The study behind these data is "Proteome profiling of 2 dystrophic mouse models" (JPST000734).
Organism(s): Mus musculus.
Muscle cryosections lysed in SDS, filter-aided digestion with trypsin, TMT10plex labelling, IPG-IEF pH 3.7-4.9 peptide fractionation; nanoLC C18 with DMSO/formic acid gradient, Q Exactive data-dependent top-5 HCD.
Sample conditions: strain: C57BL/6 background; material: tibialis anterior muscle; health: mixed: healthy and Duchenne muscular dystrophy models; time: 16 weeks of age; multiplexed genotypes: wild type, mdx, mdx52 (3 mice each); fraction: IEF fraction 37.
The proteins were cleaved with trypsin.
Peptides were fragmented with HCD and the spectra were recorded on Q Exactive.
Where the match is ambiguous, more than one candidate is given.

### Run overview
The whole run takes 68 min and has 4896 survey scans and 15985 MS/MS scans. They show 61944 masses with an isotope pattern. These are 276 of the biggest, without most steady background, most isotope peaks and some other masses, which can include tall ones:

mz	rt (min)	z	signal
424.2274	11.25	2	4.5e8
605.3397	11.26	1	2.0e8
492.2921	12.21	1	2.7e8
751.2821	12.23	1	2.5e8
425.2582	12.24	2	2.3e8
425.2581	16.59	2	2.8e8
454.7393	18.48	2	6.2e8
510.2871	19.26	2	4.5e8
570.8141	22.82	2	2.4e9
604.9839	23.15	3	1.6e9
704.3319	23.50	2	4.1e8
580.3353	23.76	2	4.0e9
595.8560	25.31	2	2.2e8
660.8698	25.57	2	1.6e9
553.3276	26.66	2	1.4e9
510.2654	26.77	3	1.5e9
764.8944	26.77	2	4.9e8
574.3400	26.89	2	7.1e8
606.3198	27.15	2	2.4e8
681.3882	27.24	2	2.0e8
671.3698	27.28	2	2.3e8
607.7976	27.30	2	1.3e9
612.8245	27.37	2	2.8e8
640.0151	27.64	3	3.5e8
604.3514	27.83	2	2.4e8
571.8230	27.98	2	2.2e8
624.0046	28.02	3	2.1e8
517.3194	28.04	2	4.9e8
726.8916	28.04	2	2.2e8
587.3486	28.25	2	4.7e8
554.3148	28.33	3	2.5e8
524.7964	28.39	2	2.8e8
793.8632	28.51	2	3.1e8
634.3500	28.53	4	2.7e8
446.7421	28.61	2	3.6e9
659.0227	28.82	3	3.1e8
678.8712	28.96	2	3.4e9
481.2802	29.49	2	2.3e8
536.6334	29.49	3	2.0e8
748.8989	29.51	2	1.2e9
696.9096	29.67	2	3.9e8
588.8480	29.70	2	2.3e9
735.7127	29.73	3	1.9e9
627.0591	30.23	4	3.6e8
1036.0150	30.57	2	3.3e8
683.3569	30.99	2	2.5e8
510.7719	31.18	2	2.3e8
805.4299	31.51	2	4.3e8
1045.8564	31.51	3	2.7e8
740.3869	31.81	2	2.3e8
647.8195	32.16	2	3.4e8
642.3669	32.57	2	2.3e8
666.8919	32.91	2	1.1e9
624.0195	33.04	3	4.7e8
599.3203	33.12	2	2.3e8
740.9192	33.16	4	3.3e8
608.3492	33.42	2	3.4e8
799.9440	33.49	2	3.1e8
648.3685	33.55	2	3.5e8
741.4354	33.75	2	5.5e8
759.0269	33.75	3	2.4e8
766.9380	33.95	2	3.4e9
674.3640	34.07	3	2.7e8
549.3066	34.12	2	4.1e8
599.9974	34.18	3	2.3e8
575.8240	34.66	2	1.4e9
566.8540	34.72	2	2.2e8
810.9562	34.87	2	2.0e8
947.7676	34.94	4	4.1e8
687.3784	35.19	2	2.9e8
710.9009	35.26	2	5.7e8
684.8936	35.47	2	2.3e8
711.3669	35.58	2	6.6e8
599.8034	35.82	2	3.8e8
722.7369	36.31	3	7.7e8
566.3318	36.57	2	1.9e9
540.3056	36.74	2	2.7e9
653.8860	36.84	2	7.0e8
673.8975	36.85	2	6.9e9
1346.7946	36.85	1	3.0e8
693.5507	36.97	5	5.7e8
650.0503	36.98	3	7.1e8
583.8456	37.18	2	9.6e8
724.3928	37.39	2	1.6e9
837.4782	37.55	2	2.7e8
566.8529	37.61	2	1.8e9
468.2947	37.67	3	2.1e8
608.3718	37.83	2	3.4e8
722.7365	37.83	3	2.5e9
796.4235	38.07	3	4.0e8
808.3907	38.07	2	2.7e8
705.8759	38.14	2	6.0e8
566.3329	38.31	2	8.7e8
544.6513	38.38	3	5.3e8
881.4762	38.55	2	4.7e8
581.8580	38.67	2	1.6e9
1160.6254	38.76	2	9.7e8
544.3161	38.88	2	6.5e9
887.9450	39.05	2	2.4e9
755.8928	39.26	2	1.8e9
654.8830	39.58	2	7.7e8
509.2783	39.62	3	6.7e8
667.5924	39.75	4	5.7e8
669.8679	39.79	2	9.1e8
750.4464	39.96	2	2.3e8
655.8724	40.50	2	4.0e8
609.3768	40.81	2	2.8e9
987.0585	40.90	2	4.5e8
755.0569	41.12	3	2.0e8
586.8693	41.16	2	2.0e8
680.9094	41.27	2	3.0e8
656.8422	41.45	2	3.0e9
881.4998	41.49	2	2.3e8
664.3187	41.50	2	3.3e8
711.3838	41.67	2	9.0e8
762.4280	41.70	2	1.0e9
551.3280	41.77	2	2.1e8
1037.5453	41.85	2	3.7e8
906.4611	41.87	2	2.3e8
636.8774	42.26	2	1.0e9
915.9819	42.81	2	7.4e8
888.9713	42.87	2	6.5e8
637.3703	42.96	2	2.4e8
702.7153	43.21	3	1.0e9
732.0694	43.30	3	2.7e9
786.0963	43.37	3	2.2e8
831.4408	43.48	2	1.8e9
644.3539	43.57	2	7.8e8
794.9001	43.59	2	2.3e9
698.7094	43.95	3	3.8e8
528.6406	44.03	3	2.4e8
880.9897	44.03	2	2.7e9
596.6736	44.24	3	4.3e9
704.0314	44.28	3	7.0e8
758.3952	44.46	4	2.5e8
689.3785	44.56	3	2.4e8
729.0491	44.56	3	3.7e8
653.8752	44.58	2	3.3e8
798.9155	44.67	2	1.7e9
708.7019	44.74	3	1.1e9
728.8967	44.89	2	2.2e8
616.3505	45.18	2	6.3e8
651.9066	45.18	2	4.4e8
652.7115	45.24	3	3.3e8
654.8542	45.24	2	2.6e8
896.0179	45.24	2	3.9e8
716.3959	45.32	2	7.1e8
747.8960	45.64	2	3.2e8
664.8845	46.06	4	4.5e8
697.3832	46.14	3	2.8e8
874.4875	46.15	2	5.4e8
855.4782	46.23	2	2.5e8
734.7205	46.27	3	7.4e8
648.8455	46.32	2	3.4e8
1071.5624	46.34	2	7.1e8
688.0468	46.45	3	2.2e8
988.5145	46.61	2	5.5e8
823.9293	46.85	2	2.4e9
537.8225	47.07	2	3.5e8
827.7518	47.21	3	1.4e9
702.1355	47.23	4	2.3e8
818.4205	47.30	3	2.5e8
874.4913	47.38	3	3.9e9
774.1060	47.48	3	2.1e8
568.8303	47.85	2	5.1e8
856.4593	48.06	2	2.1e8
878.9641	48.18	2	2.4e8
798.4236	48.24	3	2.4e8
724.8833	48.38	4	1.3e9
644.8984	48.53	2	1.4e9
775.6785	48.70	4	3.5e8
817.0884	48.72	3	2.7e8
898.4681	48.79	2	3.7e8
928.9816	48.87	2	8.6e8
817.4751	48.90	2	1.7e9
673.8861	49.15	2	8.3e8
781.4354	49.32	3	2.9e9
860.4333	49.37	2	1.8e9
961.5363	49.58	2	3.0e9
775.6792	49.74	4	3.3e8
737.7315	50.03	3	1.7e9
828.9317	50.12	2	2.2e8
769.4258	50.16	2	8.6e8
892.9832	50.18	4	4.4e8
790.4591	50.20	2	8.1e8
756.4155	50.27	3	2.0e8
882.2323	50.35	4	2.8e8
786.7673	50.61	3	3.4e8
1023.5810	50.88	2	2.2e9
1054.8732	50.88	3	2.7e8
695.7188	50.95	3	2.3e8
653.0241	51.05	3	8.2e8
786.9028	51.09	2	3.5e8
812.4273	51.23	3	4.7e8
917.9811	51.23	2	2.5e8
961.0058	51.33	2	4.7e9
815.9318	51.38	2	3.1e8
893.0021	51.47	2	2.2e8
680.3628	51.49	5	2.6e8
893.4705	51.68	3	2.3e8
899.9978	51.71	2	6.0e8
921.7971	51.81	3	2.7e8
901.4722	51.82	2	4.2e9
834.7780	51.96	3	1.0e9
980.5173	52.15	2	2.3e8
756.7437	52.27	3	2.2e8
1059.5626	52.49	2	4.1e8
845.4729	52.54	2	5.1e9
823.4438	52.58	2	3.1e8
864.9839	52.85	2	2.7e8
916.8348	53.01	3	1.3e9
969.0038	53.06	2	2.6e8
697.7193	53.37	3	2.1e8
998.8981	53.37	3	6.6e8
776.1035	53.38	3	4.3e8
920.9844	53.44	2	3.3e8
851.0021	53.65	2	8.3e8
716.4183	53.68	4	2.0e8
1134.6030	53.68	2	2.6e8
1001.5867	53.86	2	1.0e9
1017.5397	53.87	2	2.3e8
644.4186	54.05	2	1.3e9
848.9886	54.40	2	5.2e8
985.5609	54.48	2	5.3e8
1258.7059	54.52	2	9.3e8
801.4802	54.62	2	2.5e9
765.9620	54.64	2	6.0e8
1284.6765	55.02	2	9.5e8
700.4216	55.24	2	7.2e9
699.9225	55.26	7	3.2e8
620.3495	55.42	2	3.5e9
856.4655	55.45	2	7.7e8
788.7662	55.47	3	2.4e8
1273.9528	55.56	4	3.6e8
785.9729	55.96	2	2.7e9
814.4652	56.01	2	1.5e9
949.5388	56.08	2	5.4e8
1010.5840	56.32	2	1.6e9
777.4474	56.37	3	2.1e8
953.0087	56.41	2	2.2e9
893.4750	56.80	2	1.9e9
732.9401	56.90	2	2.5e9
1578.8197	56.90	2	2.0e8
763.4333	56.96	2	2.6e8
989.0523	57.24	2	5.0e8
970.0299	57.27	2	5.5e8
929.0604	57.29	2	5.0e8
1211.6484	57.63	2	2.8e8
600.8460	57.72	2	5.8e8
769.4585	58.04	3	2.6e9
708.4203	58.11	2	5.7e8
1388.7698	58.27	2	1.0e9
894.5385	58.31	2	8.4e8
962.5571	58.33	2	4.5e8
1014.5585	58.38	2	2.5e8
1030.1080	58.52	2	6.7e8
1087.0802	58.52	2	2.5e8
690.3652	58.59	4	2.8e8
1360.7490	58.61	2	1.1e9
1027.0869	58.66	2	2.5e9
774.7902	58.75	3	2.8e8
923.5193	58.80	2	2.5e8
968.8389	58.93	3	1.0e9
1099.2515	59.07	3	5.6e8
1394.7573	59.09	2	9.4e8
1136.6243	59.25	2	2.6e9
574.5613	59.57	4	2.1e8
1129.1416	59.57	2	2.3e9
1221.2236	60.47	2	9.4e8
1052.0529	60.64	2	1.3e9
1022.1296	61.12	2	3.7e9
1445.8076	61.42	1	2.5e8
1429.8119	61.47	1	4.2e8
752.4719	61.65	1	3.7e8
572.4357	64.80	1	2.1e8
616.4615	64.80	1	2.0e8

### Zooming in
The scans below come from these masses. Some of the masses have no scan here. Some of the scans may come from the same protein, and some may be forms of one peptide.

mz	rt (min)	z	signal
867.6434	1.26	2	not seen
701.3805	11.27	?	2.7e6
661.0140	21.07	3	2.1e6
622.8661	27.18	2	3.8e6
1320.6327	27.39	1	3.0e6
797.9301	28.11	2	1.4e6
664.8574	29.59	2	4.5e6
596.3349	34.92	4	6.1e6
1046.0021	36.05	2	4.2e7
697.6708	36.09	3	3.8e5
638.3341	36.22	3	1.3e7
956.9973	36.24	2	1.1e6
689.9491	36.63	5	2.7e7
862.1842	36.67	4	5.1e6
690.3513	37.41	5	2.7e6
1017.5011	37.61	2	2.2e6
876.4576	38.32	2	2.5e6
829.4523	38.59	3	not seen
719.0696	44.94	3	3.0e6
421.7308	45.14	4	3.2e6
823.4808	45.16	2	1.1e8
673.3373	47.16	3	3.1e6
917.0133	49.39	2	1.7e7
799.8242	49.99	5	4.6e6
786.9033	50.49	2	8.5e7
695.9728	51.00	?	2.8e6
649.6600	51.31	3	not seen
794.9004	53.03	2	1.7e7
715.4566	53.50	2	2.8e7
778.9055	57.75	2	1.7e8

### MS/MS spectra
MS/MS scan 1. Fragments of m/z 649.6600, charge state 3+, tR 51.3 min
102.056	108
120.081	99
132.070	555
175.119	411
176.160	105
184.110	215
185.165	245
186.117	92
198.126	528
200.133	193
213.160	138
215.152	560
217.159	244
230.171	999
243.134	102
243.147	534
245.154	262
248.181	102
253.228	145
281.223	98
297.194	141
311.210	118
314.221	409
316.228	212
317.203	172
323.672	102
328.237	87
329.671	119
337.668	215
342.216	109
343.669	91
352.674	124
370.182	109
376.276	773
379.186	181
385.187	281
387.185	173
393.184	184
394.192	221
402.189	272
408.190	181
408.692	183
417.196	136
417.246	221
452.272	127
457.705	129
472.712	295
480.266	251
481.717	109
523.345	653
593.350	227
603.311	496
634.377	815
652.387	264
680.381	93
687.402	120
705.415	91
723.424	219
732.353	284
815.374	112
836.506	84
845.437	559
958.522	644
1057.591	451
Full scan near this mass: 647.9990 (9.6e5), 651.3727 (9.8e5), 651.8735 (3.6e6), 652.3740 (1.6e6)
Assignments: 376.276 y1 +K(tmt), 523.345 y2 +F, 652.387 y3 +E, 723.424 y4 +A, 836.506 y5 +I, 317.203 b1 +(tmt)-S, 480.266 b2 +Y, 634.377 y3-H2O, 705.415 y4-H2O, 452.272 a2, 102.056 imm(E), 120.081 imm(F), 230.171 cleaved tag
Possible peptides:
#1 (tmt)-SYHSEEM(ox)IAEFK(tmt) at M+2, probability 90%
From: a variant or close relative of Troponin C, skeletal muscle (Tnnc2, P20801)

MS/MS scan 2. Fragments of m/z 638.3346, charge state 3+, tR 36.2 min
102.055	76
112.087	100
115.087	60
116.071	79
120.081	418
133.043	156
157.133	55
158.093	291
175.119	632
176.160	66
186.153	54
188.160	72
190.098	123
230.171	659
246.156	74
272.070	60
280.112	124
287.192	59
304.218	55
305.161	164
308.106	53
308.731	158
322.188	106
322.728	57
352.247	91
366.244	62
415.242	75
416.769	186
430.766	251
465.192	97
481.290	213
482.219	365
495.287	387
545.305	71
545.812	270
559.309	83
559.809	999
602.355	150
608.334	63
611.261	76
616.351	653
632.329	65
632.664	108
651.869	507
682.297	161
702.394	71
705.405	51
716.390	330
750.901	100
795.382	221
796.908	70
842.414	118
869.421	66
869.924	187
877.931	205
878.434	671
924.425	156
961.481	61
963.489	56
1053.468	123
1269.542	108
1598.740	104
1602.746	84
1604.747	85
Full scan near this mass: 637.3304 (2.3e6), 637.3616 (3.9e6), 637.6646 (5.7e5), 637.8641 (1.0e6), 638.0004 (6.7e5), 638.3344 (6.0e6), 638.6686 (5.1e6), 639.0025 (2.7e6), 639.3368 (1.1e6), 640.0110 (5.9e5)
Assignments: 175.119 y1 +R, 322.188 y2 +F, 482.219 y3 +C(cam), 611.261 y4 +E, 682.297 y5 +A, 795.382 y6 +L, 924.425 y7 +E, 1053.468 y8 +E, 1269.542 y10 +SE, 287.192 b1 +(tmt)-G, 322.728 b2^2 +K(tmt), 366.244 b3^2 +S, 430.766 b4^2 +E, 495.287 b5^2 +E, 559.809 b6^2 +E, 616.351 b7^2 +L, 651.869 b8^2 +A, 716.390 b9^2 +E, 158.093 y1-NH3, 305.161 y2-NH3, 465.192 y3-NH3, 632.329 parent-H2O^3, 632.664 parent-NH3^3, 280.112 int. C(cam)F-CO, 308.106 int. C(cam)F, 102.055 imm(E), 112.087 imm(R-NH3), 120.081 imm(F), 133.043 imm(C(cam)), 230.171 cleaved tag
Possible peptides:
#1 (tmt)-GK(tmt)SEEELAEC(cam)FR, probability 99%
From: Troponin C, skeletal muscle (Tnnc2, P20801)

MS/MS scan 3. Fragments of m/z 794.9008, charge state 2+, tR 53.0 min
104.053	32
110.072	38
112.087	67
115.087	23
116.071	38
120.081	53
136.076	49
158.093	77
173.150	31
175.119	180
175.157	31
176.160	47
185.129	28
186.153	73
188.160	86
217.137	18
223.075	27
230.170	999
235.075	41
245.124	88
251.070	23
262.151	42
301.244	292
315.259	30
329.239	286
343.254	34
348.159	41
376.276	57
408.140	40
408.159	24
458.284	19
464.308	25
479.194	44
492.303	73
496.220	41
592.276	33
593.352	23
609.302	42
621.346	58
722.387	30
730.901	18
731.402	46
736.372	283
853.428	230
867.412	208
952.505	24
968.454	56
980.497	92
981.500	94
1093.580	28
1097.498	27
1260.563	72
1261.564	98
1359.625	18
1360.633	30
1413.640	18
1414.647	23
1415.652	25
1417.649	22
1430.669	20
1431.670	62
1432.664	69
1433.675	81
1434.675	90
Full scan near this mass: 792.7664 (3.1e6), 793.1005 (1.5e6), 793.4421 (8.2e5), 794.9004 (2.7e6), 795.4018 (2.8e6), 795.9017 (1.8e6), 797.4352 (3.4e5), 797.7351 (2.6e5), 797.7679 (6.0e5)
Assignments: 175.119 y1 +R, 262.151 y2 +S, 496.220 y4 +AM(diox), 609.302 y5 +L, 722.387 y6 +I, 853.428 y7 +M, 968.454 y8 +D, 1097.498 y9 +E, 1260.563 y10 +Y, 329.239 b1 +(tmt)-V, 492.303 b2 +Y, 621.346 b3 +E, 736.372 b4 +D, 867.412 b5 +M, 980.497 b6 +I, 1093.580 b7 +L, 158.093 y1-NH3, 245.124 y2-NH3, 408.159 y3-NH3, 479.194 y4-NH3, 592.276 y5-NH3, 301.244 a1, 464.308 a2, 593.352 a3, 952.505 a6, 185.129 int. LA, 223.075 int. M(diox)S-CO, 235.075 int. AM(diox), 251.070 int. M(diox)S, 348.159 int. LAM(diox), 408.140 int. YED, 104.053 imm(M), 112.087 imm(R-NH3), 136.076 imm(Y), 230.170 cleaved tag, 981.500 b6+i, 1261.564 y10+i
Possible peptides:
#1 (tmt)-VYEDMILAM(diox)SR, probability 90%
From: Myomesin 2 (Myom2, Q14BI5)

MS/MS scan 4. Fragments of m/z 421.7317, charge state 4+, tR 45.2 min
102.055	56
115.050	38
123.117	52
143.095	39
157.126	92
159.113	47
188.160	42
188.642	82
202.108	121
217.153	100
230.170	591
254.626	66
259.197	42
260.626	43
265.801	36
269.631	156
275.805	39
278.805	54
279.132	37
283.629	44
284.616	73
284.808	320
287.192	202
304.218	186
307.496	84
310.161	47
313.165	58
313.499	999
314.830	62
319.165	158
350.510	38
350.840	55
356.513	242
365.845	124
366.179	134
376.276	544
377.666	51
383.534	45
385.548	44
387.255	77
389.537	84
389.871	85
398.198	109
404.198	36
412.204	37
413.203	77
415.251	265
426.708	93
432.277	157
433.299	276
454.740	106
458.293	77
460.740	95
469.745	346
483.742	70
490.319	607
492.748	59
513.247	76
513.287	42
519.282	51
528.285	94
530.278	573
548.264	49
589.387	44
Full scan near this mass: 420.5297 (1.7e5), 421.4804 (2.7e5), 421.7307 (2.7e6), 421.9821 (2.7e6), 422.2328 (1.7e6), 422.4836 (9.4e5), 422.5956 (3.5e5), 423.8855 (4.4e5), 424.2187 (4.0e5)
Assignments: 376.276 y1 +K(tmt), 188.642 y1^2, 433.299 y2 +G, 217.153 y2^2, 490.319 y3 +G, 589.387 y4 +V, 528.285 y8^2, 287.192 b1 +(tmt)-G, 415.251 b2 +Q, 530.278 b3 +D, 519.282 y8-H2O^2, 513.247 b3-NH3, 259.197 a1, 387.255 a2, 230.170 cleaved tag
Possible peptides:
#1 (tmt)-GQDVSVLEVGGK(tmt), carrying a calcium ion in place of two protons (+37.947 Da) at an undetermined site, probability 90%
From: Myomesin 2 (Myom2, Q14BI5)

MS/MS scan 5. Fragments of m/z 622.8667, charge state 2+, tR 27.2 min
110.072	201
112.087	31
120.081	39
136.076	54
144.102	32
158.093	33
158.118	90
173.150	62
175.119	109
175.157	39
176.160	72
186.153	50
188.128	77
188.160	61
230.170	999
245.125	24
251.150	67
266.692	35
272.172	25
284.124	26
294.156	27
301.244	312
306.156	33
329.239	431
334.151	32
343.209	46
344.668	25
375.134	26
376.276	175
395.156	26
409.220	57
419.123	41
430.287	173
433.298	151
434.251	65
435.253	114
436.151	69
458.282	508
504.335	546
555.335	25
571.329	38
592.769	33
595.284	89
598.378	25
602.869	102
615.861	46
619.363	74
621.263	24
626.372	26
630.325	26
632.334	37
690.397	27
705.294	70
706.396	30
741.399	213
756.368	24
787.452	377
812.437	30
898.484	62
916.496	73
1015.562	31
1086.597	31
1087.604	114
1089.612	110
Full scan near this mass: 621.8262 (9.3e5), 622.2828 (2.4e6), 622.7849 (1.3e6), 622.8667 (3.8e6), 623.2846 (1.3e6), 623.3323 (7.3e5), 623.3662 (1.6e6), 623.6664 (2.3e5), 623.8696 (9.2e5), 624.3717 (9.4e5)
Assignments: -
Possible peptides: no reliable match

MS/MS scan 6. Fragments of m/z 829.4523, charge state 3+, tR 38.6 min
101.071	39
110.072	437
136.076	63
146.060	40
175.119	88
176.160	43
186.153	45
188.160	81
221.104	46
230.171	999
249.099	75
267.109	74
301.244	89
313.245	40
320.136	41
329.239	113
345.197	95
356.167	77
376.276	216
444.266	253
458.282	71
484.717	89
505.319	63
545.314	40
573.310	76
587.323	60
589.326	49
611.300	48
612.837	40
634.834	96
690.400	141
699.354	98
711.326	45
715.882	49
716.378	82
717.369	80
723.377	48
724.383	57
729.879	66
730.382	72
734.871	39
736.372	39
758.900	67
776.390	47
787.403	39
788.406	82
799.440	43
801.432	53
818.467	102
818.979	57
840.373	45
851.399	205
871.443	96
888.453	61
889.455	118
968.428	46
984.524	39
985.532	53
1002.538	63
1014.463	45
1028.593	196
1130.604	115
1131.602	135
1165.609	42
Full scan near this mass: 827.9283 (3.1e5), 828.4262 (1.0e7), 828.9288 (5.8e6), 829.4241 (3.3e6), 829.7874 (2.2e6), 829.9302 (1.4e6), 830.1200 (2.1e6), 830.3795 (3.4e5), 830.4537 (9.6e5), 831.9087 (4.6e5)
Assignments: 376.276 y1 +K(tmt), 505.319 y2 +Q(deam), 690.400 y4 +GQ, 1028.593 y7 +PIQ, 329.239 b1 +(tmt)-V, 444.266 b2 +D, 573.310 b3 +E, 736.372 b4 +Y, 851.399 b5 +D, 1014.463 b6 +Y, 729.879 b8^2 +SK(tmt), 801.432 y5-NH3, 301.244 a1, 545.314 a3, 101.071 imm(Q), 136.076 imm(Y), 230.171 cleaved tag, 730.382 b8^2+i
Possible peptides:
#1 (tmt)-VDEYDYSK(tmt)PIQGQQ(deam)K(tmt), probability 98%
From: Succinate dehydrogenase [ubiquinone] flavoprotein subunit, mitochondrial (Sdha, Q8K2B3)

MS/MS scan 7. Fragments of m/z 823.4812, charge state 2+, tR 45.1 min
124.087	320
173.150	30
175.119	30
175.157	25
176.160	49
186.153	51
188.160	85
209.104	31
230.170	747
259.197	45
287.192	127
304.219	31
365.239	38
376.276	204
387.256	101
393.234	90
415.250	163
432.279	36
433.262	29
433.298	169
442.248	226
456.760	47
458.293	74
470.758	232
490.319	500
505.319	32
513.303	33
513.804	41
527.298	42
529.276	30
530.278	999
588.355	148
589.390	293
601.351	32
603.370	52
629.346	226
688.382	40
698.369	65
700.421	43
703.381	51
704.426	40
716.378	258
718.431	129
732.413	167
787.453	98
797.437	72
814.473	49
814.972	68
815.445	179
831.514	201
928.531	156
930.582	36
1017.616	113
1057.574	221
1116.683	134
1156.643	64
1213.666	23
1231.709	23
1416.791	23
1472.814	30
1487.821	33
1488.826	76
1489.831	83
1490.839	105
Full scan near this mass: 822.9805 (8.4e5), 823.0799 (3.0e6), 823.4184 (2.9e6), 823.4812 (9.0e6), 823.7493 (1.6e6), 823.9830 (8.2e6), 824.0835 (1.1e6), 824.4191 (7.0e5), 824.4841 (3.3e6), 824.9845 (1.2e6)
Compared with scan 4, the neutral mass is about 37.95 Da lighter. Shared peaks include that scan's b1, b2, b3, y1, y2, y3 and y4.
Assignments: 376.276 y1 +K(tmt), 433.298 y2 +G, 490.319 y3 +G, 589.390 y4 +V, 718.431 y5 +E, 831.514 y6 +L, 930.582 y7 +V, 1017.616 y8 +S, 1116.683 y9 +V, 1231.709 y10 +D, 287.192 b1 +(tmt)-G, 415.250 b2 +Q, 530.278 b3 +D, 629.346 b4 +V, 716.378 b5 +S, 815.445 b6 +V, 928.531 b7 +L, 1057.574 b8 +E, 1156.643 b9 +V, 1213.666 b10 +G, 700.421 y5-H2O, 698.369 b5-H2O, 797.437 b6-H2O, 259.197 a1, 387.256 a2, 601.351 a4, 688.382 a5, 787.453 a6, 814.473 parent-H2O^2, 814.972 parent-NH3^2, 230.170 cleaved tag
Possible peptides:
#1 (tmt)-GQDVSVLEVGGK(tmt), probability 99%
From: Myomesin 2 (Myom2, Q14BI5)

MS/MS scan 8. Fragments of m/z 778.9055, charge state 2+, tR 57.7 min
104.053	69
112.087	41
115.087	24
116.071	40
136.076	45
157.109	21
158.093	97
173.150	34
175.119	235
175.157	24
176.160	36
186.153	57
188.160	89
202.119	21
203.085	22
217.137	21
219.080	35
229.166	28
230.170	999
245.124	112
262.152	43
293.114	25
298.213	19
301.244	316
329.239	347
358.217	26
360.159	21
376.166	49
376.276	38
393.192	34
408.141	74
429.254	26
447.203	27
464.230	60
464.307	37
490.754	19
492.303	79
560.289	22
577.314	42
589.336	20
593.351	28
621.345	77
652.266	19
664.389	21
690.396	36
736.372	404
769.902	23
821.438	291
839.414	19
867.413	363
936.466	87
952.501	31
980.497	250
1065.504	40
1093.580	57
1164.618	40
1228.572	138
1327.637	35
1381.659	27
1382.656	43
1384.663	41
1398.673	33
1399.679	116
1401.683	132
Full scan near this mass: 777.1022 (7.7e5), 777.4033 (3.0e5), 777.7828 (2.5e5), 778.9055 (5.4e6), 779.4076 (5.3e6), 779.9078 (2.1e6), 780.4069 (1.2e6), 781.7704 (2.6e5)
Relative to scan 3, this peptide measures about 31.99 Da lighter. The peaks in common include that scan's b2, b3, b4, b5, b6, b7, y1 and y2. Moved by the same mass: scan 3's y4 to 464.230, y5 to 577.314, y6 to 690.396, y7 to 821.438, y8 to 936.466.
Assignments: 175.119 y1 +R, 262.152 y2 +S, 393.192 y3 +M, 464.230 y4 +A, 577.314 y5 +L, 690.396 y6 +I, 821.438 y7 +M, 936.466 y8 +D, 1065.504 y9 +E, 1228.572 y10 +Y, 329.239 b1 +(tmt)-V, 492.303 b2 +Y, 621.345 b3 +E, 736.372 b4 +D, 867.413 b5 +M, 980.497 b6 +I, 1093.580 b7 +L, 1164.618 b8 +A, 157.109 y1-H2O, 158.093 y1-NH3, 245.124 y2-NH3, 376.166 y3-NH3, 447.203 y4-NH3, 560.289 y5-NH3, 301.244 a1, 464.307 a2, 593.351 a3, 839.414 a5, 952.501 a6, 769.902 parent-H2O^2, 203.085 int. AM, 219.080 int. MS, 293.114 int. YE, 298.213 int. ILA, 358.217 int. MIL, 360.159 int. DMI, 408.141 int. YED, 429.254 int. MILA, 104.053 imm(M), 112.087 imm(R-NH3), 136.076 imm(Y), 230.170 cleaved tag
Possible peptides:
#1 (tmt)-VYEDMILAMSR, probability 99%
From: Myomesin 2 (Myom2, Q14BI5)

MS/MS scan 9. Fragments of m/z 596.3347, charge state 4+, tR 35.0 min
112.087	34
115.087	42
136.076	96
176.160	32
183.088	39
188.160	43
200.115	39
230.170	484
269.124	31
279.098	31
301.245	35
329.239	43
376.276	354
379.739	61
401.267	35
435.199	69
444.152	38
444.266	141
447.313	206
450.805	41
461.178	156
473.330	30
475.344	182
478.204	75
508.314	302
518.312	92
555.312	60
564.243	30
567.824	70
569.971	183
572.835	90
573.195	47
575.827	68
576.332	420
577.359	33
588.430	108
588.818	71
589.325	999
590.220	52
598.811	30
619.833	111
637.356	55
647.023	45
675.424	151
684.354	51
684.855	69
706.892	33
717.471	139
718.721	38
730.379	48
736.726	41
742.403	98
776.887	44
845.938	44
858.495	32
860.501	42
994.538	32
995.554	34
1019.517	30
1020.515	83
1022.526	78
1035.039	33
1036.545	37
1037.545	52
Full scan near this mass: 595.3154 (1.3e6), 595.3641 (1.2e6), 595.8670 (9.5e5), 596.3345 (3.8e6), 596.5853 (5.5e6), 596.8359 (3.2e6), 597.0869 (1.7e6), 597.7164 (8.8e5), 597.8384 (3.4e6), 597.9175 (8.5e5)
Assignments: 376.276 y1 +K(tmt), 447.313 y2 +A, 675.424 y4 +VE, 555.312 y7^2 +RYD, 619.833 y8^2 +E, 684.354 y9^2 +E, 647.023 y12^3 +K(tmt)VD, 329.239 b1 +(tmt)-V, 444.266 b2 +D, 401.267 b3^2 +K(tmt), 450.805 b4^2 +V, 508.314 b5^2 +D, 572.835 b6^2 +E, 637.356 b7^2 +E, 569.971 b10^3 +RYD, 706.892 b8-NH3^2, 845.938 b10-NH3^2, 301.245 a1, 435.199 int. RYD, 564.243 int. ERYD, 112.087 imm(R-NH3), 136.076 imm(Y), 230.170 cleaved tag, 684.855 y9^2+i
Possible peptides:
#1 (tmt)-VDK(tmt)VDEERYDVEAK(tmt), probability 99%
From: Troponin I, cardiac muscle (Tnni3, P48787)

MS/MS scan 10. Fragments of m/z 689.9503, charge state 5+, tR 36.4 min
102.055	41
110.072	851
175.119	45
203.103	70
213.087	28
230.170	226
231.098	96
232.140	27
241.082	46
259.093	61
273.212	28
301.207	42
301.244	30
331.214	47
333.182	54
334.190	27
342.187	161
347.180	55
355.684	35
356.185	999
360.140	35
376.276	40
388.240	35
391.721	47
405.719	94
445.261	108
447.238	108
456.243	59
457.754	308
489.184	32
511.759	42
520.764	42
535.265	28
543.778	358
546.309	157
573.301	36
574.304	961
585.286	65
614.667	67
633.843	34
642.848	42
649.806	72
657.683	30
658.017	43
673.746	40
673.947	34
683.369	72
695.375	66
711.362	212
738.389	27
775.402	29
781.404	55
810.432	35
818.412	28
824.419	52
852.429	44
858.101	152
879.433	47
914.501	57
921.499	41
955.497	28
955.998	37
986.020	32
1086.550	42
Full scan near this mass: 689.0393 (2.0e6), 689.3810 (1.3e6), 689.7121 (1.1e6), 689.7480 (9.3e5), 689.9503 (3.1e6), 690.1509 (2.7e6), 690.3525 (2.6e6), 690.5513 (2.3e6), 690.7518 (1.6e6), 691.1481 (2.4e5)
Assignments: 175.119 y1 +R, 232.140 y2 +G, 914.501 y6, 457.754 y6^2, 1086.550 y8 +GD, 543.778 y8^2, 879.433 y19^3, 301.207 b1 +(tmt)-A, 388.240 b2 +S, 445.261 b3 +G, 574.304 b4 +E, 711.362 b5 +H, 356.185 b5^2, 810.432 b6 +V, 405.719 b6^2, 456.243 b7^2 +T, 520.764 b8^2 +E, 585.286 b9^2 +E, 649.806 b10^2 +E, 535.265 y8-NH3^2, 347.180 b5-H2O^2, 447.238 b7-H2O^2, 511.759 b8-H2O^2, 273.212 a1, 546.309 a4, 683.369 a5, 203.103 int. TE-CO, 213.087 int. TE-H2O, 231.098 int. TE, 241.082 int. EE-H2O, 259.093 int. EE, 360.140 int. TEE, 489.184 int. TEEE, 102.055 imm(E), 110.072 imm(H), 230.170 cleaved tag
Possible peptides:
#1 (tmt)-ASGEHVTEEEIESLM(ox)K(tmt)DGDK(tmt)NND(-h2o)GR, probability 85%
#2 something else, probability 15%
From: Troponin C, skeletal muscle (Tnnc2, P20801)

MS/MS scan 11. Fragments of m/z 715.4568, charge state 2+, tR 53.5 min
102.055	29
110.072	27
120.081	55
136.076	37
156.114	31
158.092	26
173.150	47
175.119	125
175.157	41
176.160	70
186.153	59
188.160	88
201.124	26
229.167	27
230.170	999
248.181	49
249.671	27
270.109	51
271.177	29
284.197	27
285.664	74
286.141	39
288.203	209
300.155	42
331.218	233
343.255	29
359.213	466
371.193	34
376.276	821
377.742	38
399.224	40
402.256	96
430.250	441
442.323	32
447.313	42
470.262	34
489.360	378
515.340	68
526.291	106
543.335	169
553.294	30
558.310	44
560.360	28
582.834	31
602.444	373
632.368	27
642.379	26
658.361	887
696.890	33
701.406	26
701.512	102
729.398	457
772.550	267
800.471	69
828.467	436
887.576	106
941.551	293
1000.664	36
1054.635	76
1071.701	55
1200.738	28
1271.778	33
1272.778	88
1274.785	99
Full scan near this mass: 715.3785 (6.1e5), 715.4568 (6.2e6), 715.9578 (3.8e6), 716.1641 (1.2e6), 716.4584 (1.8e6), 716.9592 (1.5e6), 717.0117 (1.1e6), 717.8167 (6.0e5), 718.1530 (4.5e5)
Assignments: 376.276 y1 +K(tmt), 489.360 y2 +I, 602.444 y3 +L, 701.512 y4 +V, 772.550 y5 +A, 887.576 y6 +D, 1000.664 y7 +L, 1071.701 y8 +A, 359.213 b1 +(tmt)-E, 430.250 b2 +A, 543.335 b3 +L, 658.361 b4 +D, 729.398 b5 +A, 828.467 b6 +V, 941.551 b7 +L, 1054.635 b8 +I, 331.218 a1, 402.256 a2, 515.340 a3, 701.406 a5, 800.471 a6, 284.197 int. AVL, 286.141 int. DAV, 300.155 int. ALD, 371.193 int. ALDA, 399.224 int. LDAV, 102.055 imm(E), 230.170 cleaved tag
Possible peptides:
#1 (tmt)-EALDAVLIK(tmt), probability 99%
From: Phosphorylase b kinase regulatory subunit alpha, skeletal muscle isoform (Phka1, P18826)

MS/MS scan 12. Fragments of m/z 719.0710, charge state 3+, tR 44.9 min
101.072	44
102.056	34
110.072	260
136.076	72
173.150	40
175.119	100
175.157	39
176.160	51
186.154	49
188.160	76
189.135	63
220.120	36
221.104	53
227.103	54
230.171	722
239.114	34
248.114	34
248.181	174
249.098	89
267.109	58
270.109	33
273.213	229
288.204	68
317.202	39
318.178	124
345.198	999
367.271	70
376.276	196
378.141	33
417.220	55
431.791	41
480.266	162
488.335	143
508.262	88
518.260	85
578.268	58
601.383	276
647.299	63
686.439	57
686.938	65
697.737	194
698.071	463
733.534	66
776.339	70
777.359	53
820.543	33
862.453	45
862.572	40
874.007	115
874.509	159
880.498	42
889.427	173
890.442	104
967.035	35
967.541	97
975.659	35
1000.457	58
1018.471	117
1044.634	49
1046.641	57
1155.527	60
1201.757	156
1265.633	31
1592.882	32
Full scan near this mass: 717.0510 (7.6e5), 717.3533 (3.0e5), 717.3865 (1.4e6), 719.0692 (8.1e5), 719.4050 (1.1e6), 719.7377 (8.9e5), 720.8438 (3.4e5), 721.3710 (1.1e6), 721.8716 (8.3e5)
Assignments: 376.276 y1 +K(tmt), 733.534 y2 +K(tmt), 367.271 y2^2, 862.572 y3 +E, 431.791 y3^2, 975.659 y4 +L, 488.335 y4^2, 1201.757 y6 +PE, 601.383 y6^2, 686.439 y8^2 +GL, 345.198 b1 +(tmt)-N(deam), 508.262 b2 +Y, 777.359 b5-CH4SO, 890.442 b6-CH4SO, 317.202 a1, 480.266 a2, 697.737 parent-CH4SO^3, 102.056 imm(E), 136.076 imm(Y), 230.171 cleaved tag, 686.938 y8^2+i, 698.071 parent-CH4SO^3+i
Possible peptides:
#1 (tmt)-N(deam)YM(ox)EGLPELEK(tmt)K(tmt), probability 99%
From: Mitogen-activated protein kinase 12 (Mapk12, O08911)

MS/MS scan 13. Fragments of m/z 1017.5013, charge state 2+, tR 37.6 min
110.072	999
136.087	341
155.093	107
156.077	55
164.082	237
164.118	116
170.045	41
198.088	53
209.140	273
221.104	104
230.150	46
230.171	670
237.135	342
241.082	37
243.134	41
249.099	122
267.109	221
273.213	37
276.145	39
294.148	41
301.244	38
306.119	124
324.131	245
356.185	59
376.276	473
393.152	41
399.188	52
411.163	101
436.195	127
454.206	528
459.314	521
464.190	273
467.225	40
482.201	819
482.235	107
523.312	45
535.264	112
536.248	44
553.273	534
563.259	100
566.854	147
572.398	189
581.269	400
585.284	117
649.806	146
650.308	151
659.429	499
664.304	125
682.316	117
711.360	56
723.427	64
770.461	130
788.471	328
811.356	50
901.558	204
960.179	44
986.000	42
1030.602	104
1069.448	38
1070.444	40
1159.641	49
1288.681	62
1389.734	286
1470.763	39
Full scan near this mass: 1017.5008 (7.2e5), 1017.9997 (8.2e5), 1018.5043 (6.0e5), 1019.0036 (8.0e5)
Assignments: 376.276 y1 +K(tmt), 523.312 y2 +M(ox), 723.427 y4 +SL, 482.201 b5, 581.269 b6 +V, 682.316 b7 +T, 811.356 b8 +E, 1069.448 b10 +EE, 459.314 y2-CH4SO, 572.398 y3-CH4SO, 659.429 y4-CH4SO, 788.471 y5-CH4SO, 901.558 y6-CH4SO, 1030.602 y7-CH4SO, 1159.641 y8-CH4SO, 1288.681 y9-CH4SO, 1389.734 y10-CH4SO, 198.088 b3-H2O, 464.190 b5-H2O, 563.259 b6-H2O, 664.304 b7-H2O, 454.206 a5, 553.273 a6, 306.119 int. GEH-H2O, 324.131 int. GEH, 411.163 int. SGEH, 467.225 int. EHVT, 110.072 imm(H), 230.171 cleaved tag, 1070.444 b10+i
Possible peptides:
#1 ASGEHVTEEEIESLM(ox)K(tmt), probability 99%
From: Troponin C, skeletal muscle (Tnnc2, P20801)

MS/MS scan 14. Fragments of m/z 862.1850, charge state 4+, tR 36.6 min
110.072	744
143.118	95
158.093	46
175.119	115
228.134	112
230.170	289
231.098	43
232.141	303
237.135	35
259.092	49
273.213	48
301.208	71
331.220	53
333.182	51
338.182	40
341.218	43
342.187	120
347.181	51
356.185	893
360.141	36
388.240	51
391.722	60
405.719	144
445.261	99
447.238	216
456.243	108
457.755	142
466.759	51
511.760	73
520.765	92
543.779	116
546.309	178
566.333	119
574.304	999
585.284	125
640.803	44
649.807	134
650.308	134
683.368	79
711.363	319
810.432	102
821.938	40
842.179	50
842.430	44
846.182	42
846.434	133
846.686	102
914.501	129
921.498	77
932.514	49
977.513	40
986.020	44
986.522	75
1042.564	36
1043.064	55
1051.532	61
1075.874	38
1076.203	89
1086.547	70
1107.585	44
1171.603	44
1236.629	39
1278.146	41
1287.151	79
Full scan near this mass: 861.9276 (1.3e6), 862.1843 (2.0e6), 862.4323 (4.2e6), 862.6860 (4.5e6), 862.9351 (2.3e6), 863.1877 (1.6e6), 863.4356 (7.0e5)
The same neutral mass and time as scan 10, whose b8^2, b9^2, b10^2, y2, y6, y6^2, y8 and y8^2 recur. So this is probably the same peptide, although on its own this scan gives no match.
Assignments: -
Possible peptides: unassigned

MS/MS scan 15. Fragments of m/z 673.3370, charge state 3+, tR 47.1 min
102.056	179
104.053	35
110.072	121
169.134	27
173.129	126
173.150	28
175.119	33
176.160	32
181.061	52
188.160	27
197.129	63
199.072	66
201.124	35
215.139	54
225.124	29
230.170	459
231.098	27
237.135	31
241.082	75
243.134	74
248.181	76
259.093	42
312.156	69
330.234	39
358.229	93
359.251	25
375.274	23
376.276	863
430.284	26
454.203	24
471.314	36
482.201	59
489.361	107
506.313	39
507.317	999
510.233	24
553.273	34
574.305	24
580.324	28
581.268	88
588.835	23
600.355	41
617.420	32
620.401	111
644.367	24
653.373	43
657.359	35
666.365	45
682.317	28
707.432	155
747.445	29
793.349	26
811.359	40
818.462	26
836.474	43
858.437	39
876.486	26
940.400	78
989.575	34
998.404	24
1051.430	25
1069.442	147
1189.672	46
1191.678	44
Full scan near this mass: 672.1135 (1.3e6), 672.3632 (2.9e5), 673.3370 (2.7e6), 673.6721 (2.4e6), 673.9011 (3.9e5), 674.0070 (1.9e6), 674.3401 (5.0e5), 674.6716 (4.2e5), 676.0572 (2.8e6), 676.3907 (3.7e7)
Compared with scan 13, this peptide measures about 16.00 Da lighter. Recurring here: scan 13's b5, b6, b7, b8, b10 and y1. Shifted by that mass: scan 13's y2 to 507.317, y4 to 707.432.
Assignments: 376.276 y1 +K(tmt), 507.317 y2 +M, 620.401 y3 +L, 707.432 y4 +S, 836.474 y5 +E, 482.201 b5, 581.268 b6 +V, 682.317 b7 +T, 811.359 b8 +E, 940.400 b9 +E, 1069.442 b10 +E, 359.251 y1-NH3, 818.462 y5-H2O, 793.349 b8-H2O, 1051.430 b10-H2O, 454.203 a5, 553.273 a6, 173.129 int. VT-CO, 201.124 int. VT, 215.139 int. EI-CO, 225.124 int. EI-H2O, 231.098 int. TE, 237.135 int. HV, 241.082 int. EE-H2O, 243.134 int. EI, 259.093 int. EE, 102.056 imm(E), 104.053 imm(M), 110.072 imm(H), 230.170 cleaved tag
Possible peptides:
#1 ASGEHVTEEEIESLMK(tmt), probability 99%
From: Troponin C, skeletal muscle (Tnnc2, P20801)

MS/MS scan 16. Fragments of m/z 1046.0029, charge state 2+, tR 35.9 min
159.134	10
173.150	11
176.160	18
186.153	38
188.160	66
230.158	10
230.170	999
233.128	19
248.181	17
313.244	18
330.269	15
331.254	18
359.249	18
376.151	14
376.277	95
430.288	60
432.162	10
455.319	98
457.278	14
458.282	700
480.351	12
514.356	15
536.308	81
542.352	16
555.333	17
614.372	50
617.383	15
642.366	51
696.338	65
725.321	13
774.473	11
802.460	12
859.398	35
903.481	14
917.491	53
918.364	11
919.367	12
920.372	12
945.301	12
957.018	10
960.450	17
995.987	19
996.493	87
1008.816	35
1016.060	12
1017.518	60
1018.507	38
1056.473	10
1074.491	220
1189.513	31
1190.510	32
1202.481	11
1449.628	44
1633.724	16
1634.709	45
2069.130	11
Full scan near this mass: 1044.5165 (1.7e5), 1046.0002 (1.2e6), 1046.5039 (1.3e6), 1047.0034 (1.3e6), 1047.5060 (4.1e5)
Assignments: 376.277 y1 +K(tmt), 536.308 y2 +C(cam), 696.338 y3 +C(cam), 859.398 y4 +Y, 960.450 y5 +T, 1074.491 y7 +GG, 1189.513 y8 +D, 1449.628 y10 +PY, 725.321 y10^2, 1633.724 y12 +PS, 458.282 b1 +(tmt)-K(succ), 555.333 b2 +P, 642.366 b3 +S, 1017.518 b6 +PYD, 359.249 y1-NH3, 1056.473 y7-H2O, 430.288 a1, 614.372 a3, 376.151 int. PYD, 230.170 cleaved tag, 1190.510 y8+i
Possible peptides:
#1 (tmt)-K(succ)PSPYDGGTYC(cam)C(cam)K(tmt), probability 90%
From: Myosin-binding protein C, slow-type (Mybpc1, Q6P6L5)

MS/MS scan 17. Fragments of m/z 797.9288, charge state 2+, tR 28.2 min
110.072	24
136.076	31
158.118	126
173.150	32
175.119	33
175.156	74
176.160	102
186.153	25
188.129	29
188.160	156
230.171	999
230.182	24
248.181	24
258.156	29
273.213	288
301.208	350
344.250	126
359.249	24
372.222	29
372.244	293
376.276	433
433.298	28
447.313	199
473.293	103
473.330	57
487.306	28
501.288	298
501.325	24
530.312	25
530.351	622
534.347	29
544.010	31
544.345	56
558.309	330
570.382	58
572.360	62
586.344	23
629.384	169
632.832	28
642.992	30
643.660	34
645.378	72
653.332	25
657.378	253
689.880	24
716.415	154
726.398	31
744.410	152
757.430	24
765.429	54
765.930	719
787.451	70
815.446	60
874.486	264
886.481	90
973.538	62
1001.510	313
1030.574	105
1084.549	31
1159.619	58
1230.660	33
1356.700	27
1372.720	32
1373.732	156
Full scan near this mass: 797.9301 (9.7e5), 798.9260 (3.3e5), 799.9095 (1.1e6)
Assignments: 376.276 y1 +K(tmt), 447.313 y2 +A, 301.208 b1 +(tmt)-A, 372.244 b2 +A, 501.288 b3 +E, 558.309 b4 +G, 657.378 b5 +V, 744.410 b6 +S, 815.446 b7 +A, 886.481 b8 +A, 1001.510 b9 +D, 359.249 y1-NH3, 530.351 y3-CH4SO, 645.378 y4-CH4SO, 874.486 y7-CH4SO, 1030.574 y9-CH4SO, 1159.619 y10-CH4SO, 1230.660 y11-CH4SO, 726.398 b6-H2O, 1084.549 b10-CH4SO, 273.213 a1, 344.250 a2, 473.293 a3, 530.312 a4, 629.384 a5, 716.415 a6, 787.451 a7, 765.930 parent-CH4SO^2, 230.171 cleaved tag
Possible peptides:
#1 (tmt)-AAEGVSAADM(ox)AK(tmt), probability 99%
From: RNA-binding protein 28 (Rbm28, Q8CGC6)

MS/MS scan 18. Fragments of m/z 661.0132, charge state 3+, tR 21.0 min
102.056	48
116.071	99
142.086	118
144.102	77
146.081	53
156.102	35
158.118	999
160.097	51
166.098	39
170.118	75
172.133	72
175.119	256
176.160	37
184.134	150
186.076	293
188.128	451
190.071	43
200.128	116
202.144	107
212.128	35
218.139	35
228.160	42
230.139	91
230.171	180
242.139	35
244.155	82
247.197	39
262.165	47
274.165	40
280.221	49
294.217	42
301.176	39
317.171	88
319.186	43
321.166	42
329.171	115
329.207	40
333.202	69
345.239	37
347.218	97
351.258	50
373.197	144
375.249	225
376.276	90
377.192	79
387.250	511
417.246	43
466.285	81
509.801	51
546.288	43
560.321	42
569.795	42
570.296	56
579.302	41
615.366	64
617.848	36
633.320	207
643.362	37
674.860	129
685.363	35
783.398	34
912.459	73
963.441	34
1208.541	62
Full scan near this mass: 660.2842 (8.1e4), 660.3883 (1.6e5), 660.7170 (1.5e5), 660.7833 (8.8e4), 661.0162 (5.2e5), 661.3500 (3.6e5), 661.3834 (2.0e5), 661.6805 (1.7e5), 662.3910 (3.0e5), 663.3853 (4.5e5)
Assignments: 175.119 y1 +R, 417.246 y3 +LE, 546.288 y4 +E, 633.320 y5 +S, 963.441 y8 +SQD, 1208.541 y11 +ASS, 294.217 b1^2 +(tmt)-K(tmt), 387.250 b3^2 +AD, 466.285 b5^2 +AS, 509.801 b6^2 +S, 674.860 b9^2 +SQD, 102.056 imm(E), 230.171 cleaved tag
Possible peptides:
#1 (tmt)-K(tmt)ADASSSQDSELER, probability 99%
From: Protein phosphatase EYA3 (Eya3, P97480)

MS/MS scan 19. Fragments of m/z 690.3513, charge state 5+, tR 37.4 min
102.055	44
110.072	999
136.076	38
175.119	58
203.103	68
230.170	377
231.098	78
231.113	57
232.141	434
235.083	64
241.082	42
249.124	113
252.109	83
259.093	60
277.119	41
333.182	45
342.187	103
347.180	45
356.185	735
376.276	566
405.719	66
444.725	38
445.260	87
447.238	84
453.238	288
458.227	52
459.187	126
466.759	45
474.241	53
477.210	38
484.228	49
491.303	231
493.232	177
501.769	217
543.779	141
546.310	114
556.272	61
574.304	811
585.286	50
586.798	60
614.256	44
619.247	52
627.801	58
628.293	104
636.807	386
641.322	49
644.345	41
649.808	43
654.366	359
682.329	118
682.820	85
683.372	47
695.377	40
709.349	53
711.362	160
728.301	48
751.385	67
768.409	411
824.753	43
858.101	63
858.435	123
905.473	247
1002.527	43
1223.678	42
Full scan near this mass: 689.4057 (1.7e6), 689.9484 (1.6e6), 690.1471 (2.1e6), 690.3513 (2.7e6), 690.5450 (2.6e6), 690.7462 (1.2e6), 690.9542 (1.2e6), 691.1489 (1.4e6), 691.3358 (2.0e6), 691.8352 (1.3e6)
Against scan 10, this peptide measures about 2.01 Da heavier. The peaks in common include scan 10's b4, b5, b5^2, b6^2, b9^2, b10^2, y1 and y2.
Assignments: 175.119 y1 +R, 232.141 y2 +G, 466.759 y6^2, 445.260 b3 +(tmt)-ASG, 574.304 b4 +E, 711.362 b5 +H, 356.185 b5^2, 405.719 b6^2 +V, 585.286 b9^2 +TEE, 649.808 b10^2 +E, 543.779 y8-H2O^2, 347.180 b5-H2O^2, 447.238 b7-H2O^2, 546.310 a4, 683.372 a5, 102.055 imm(E), 110.072 imm(H), 230.170 cleaved tag
Possible peptides:
#1 (tmt)-ASGEHVTEEEIESLMK(tmt)DGDK(tmt)NNDGR, probability 90%
From: Troponin C, skeletal muscle (Tnnc2, P20801)

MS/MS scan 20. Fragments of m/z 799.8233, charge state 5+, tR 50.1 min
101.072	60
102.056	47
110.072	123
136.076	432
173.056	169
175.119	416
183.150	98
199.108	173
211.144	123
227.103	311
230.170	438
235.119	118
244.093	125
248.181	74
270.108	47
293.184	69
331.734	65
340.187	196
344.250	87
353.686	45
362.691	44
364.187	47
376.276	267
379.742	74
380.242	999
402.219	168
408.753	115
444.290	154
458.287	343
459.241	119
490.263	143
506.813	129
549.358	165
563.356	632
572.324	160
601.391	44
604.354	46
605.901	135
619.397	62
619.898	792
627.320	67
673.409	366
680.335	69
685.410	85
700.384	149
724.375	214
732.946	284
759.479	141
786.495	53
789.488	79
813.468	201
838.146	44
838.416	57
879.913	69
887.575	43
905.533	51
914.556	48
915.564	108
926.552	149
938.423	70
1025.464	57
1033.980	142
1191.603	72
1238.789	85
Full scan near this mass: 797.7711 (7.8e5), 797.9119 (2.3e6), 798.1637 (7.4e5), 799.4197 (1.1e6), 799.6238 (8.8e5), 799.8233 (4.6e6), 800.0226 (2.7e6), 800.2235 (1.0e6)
Assignments: 175.119 y1 +R, 490.263 y4 +TVD, 627.320 y5 +H, 724.375 y6 +P, 362.691 y6^2, 838.416 y7 +N, 1033.980 y17^2, 759.479 b3 +(tmt)-GK(tmt)N(deam), 380.242 b3^2, 408.753 b4^2 +G, 915.564 b5 +V, 458.287 b5^2, 506.813 b6^2 +P, 563.356 b7^2 +L, 1238.789 b8 +L, 619.898 b8^2, 732.946 b10^2 +PE, 789.488 b11^2 +L, 353.686 y6-H2O^2, 1025.464 y17-NH3^2, 905.533 b13-H2O^2, 887.575 a5, 173.056 int. N(deam)G, 183.150 int. PL-CO, 199.108 int. PE-CO, 211.144 int. PL, 227.103 int. PE, 235.119 int. PH, 340.187 int. LPE, 364.187 int. LYS, 680.335 int. PPDRVD, 101.072 imm(Q), 102.056 imm(E), 110.072 imm(H), 136.076 imm(Y), 230.170 cleaved tag
Possible peptides:
#1 (tmt)-GK(tmt)N(deam)GVPLLPELYSVPPDRVDEEYQNPHTVDR at M+2, probability 90%
From: Phosphorylase b kinase regulatory subunit alpha, skeletal muscle isoform (Phka1, P18826)

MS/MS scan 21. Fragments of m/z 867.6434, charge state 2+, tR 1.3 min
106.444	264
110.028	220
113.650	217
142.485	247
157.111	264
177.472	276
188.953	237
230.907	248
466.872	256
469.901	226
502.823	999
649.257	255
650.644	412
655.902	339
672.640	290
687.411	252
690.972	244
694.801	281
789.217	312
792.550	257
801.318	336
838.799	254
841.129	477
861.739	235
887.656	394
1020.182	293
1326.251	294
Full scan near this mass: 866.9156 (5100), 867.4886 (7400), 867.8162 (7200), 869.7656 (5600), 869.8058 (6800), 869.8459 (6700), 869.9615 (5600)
Assignments: -
Possible peptides: not identified

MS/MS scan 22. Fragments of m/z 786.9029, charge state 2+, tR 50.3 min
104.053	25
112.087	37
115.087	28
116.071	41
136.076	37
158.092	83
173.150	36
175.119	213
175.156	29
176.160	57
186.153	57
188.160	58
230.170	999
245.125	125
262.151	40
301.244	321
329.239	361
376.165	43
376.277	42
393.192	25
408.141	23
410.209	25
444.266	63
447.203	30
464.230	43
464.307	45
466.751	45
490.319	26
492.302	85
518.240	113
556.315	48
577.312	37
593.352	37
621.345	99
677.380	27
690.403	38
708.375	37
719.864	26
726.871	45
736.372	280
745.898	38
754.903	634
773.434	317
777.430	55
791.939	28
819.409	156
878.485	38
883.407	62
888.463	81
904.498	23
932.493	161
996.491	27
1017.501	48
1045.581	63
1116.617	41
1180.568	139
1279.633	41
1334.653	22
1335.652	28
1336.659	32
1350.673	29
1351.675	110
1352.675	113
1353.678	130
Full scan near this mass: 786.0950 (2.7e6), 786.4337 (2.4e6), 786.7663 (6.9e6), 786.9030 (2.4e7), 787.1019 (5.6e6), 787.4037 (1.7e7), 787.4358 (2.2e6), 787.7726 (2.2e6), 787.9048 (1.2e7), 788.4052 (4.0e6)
Relative to scan 8, the neutral mass is about 15.99 Da heavier. Recurring here: scan 8's b3, b4, y1, y2, y3, y4, y5 and y6. Shifted by that mass: that scan's b5 to 883.407, b6 to 996.491.
Assignments: 175.119 y1 +R, 262.151 y2 +S, 393.192 y3 +M, 464.230 y4 +A, 577.312 y5 +L, 690.403 y6 +I, 329.239 b1 +(tmt)-V, 492.302 b2 +Y, 621.345 b3 +E, 736.372 b4 +D, 883.407 b5 +M(ox), 996.491 b6 +I, 158.092 y1-NH3, 245.125 y2-NH3, 376.165 y3-NH3, 447.203 y4-NH3, 773.434 y7-CH4SO, 888.463 y8-CH4SO, 1017.501 y9-CH4SO, 1180.568 y10-CH4SO, 819.409 b5-CH4SO, 932.493 b6-CH4SO, 1045.581 b7-CH4SO, 1116.617 b8-CH4SO, 301.244 a1, 464.307 a2, 593.352 a3, 708.375 a4, 754.903 parent-CH4SO^2, 408.141 int. YED, 104.053 imm(M), 112.087 imm(R-NH3), 136.076 imm(Y), 230.170 cleaved tag
Possible peptides:
#1 (tmt)-VYEDM(ox)ILAMSR, probability 99%
From: Myomesin 2 (Myom2, Q14BI5)

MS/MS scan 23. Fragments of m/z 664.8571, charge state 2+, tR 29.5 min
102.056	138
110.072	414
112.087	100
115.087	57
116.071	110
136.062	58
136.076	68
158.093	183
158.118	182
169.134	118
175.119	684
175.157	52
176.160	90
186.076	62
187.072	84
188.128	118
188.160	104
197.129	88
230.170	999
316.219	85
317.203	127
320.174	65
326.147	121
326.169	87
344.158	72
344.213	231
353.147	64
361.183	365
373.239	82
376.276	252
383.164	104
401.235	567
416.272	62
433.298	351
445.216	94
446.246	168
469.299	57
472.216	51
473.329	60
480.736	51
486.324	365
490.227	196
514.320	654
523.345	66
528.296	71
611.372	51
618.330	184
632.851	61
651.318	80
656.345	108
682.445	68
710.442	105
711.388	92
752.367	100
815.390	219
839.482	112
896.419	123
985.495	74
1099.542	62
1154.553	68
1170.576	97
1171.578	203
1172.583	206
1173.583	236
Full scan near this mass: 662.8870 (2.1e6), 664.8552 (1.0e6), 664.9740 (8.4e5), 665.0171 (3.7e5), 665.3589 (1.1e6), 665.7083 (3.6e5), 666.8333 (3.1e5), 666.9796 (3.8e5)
Assignments: 175.119 y1 +R, 361.183 y3 +GE, 490.227 y4 +E, 815.390 y7 +PVQ(deam), 985.495 y9 +GL, 344.213 b1 +(tmt)-N, 401.235 b2 +G, 514.320 b3 +L, 611.372 b4 +P, 710.442 b5 +V, 839.482 b6 +Q(deam), 158.093 y1-NH3, 344.158 y3-NH3, 472.216 y4-H2O, 316.219 a1, 373.239 a2, 486.324 a3, 682.445 a5, 656.345 parent-NH3^2, 169.134 int. PV-CO, 187.072 int. EG, 197.129 int. PV, 326.169 int. PVQ(deam), 102.056 imm(E), 112.087 imm(R-NH3), 230.170 cleaved tag
Possible peptides:
#1 (tmt)-NGLPVQ(deam)EGER, probability 99%
From: Myosin-binding protein C, slow-type (Mybpc1, Q6P6L5)

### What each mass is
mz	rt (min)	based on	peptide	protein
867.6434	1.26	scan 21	unknown	-
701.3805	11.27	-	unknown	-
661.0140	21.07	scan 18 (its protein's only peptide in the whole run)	(tmt)-K(tmt)ADASSSQDSELER	Eya3 (rests on one peptide)
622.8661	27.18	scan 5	unknown	-
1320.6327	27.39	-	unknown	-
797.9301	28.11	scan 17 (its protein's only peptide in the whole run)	(tmt)-AAEGVSAADM(ox)AK(tmt)	Rbm28 (rests on one peptide)
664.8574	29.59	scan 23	(tmt)-NGLPVQ(deam)EGER	Mybpc1
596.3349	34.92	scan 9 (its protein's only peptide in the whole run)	(tmt)-VDK(tmt)VDEERYDVEAK(tmt)	Tnni3 (rests on one peptide)
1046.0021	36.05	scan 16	(tmt)-K(succ)PSPYDGGTYC(cam)C(cam)K(tmt)	Mybpc1
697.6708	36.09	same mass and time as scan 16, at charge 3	(tmt)-K(succ)PSPYDGGTYC(cam)C(cam)K(tmt)	Mybpc1
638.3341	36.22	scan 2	(tmt)-GK(tmt)SEEELAEC(cam)FR	Tnnc2
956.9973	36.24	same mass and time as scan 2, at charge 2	(tmt)-GK(tmt)SEEELAEC(cam)FR	Tnnc2
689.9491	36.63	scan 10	(tmt)-ASGEHVTEEEIESLM(ox)K(tmt)DGDK(tmt)NND(-h2o)GR	Tnnc2
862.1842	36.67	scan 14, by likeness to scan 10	(tmt)-ASGEHVTEEEIESLM(ox)K(tmt)DGDK(tmt)NND(-h2o)GR	Tnnc2
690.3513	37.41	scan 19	(tmt)-ASGEHVTEEEIESLMK(tmt)DGDK(tmt)NNDGR	Tnnc2
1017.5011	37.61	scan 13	ASGEHVTEEEIESLM(ox)K(tmt)	Tnnc2
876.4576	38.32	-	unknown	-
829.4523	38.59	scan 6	(tmt)-VDEYDYSK(tmt)PIQGQQ(deam)K(tmt)	Sdha
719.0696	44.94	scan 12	(tmt)-N(deam)YM(ox)EGLPELEK(tmt)K(tmt)	Mapk12
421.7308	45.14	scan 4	(tmt)-GQDVSVLEVGGK(tmt) plus a calcium ion in place of two protons (+37.947 Da), site not determined	Myom2
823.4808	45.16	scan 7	(tmt)-GQDVSVLEVGGK(tmt)	Myom2
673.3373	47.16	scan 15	ASGEHVTEEEIESLMK(tmt)	Tnnc2
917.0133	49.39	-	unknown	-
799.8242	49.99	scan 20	(tmt)-GK(tmt)N(deam)GVPLLPELYSVPPDRVDEEYQNPHTVDR at M+2	Phka1
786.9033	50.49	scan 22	(tmt)-VYEDM(ox)ILAMSR	Myom2
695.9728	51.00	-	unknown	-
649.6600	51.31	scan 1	(tmt)-SYHSEEM(ox)IAEFK(tmt) at M+2	a variant or close relative of Tnnc2
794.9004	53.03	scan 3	(tmt)-VYEDMILAM(diox)SR	Myom2
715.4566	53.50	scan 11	(tmt)-EALDAVLIK(tmt)	Phka1
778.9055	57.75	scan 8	(tmt)-VYEDMILAMSR	Myom2

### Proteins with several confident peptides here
- Scans 1, 2, 10, 13, 15 and 19: 4 peptides of Troponin C, skeletal muscle (Tnnc2, P20801) or of its close relatives.
- Scans 3, 4, 7, 8 and 22: 2 peptides of Myomesin 2 (Myom2, Q14BI5). These scans cover residues 1207-1229 of its 1463 residues.
- Scans 11 and 20: 2 peptides of Phosphorylase b kinase regulatory subunit alpha, skeletal muscle isoform (Phka1, P18826). These scans cover residues 353-392 of its 1241 residues.
- Scans 16 and 23: 2 peptides of Myosin-binding protein C, slow-type (Mybpc1, Q6P6L5). These scans cover residues 468-477 and 1091-1103 of its 1124 residues.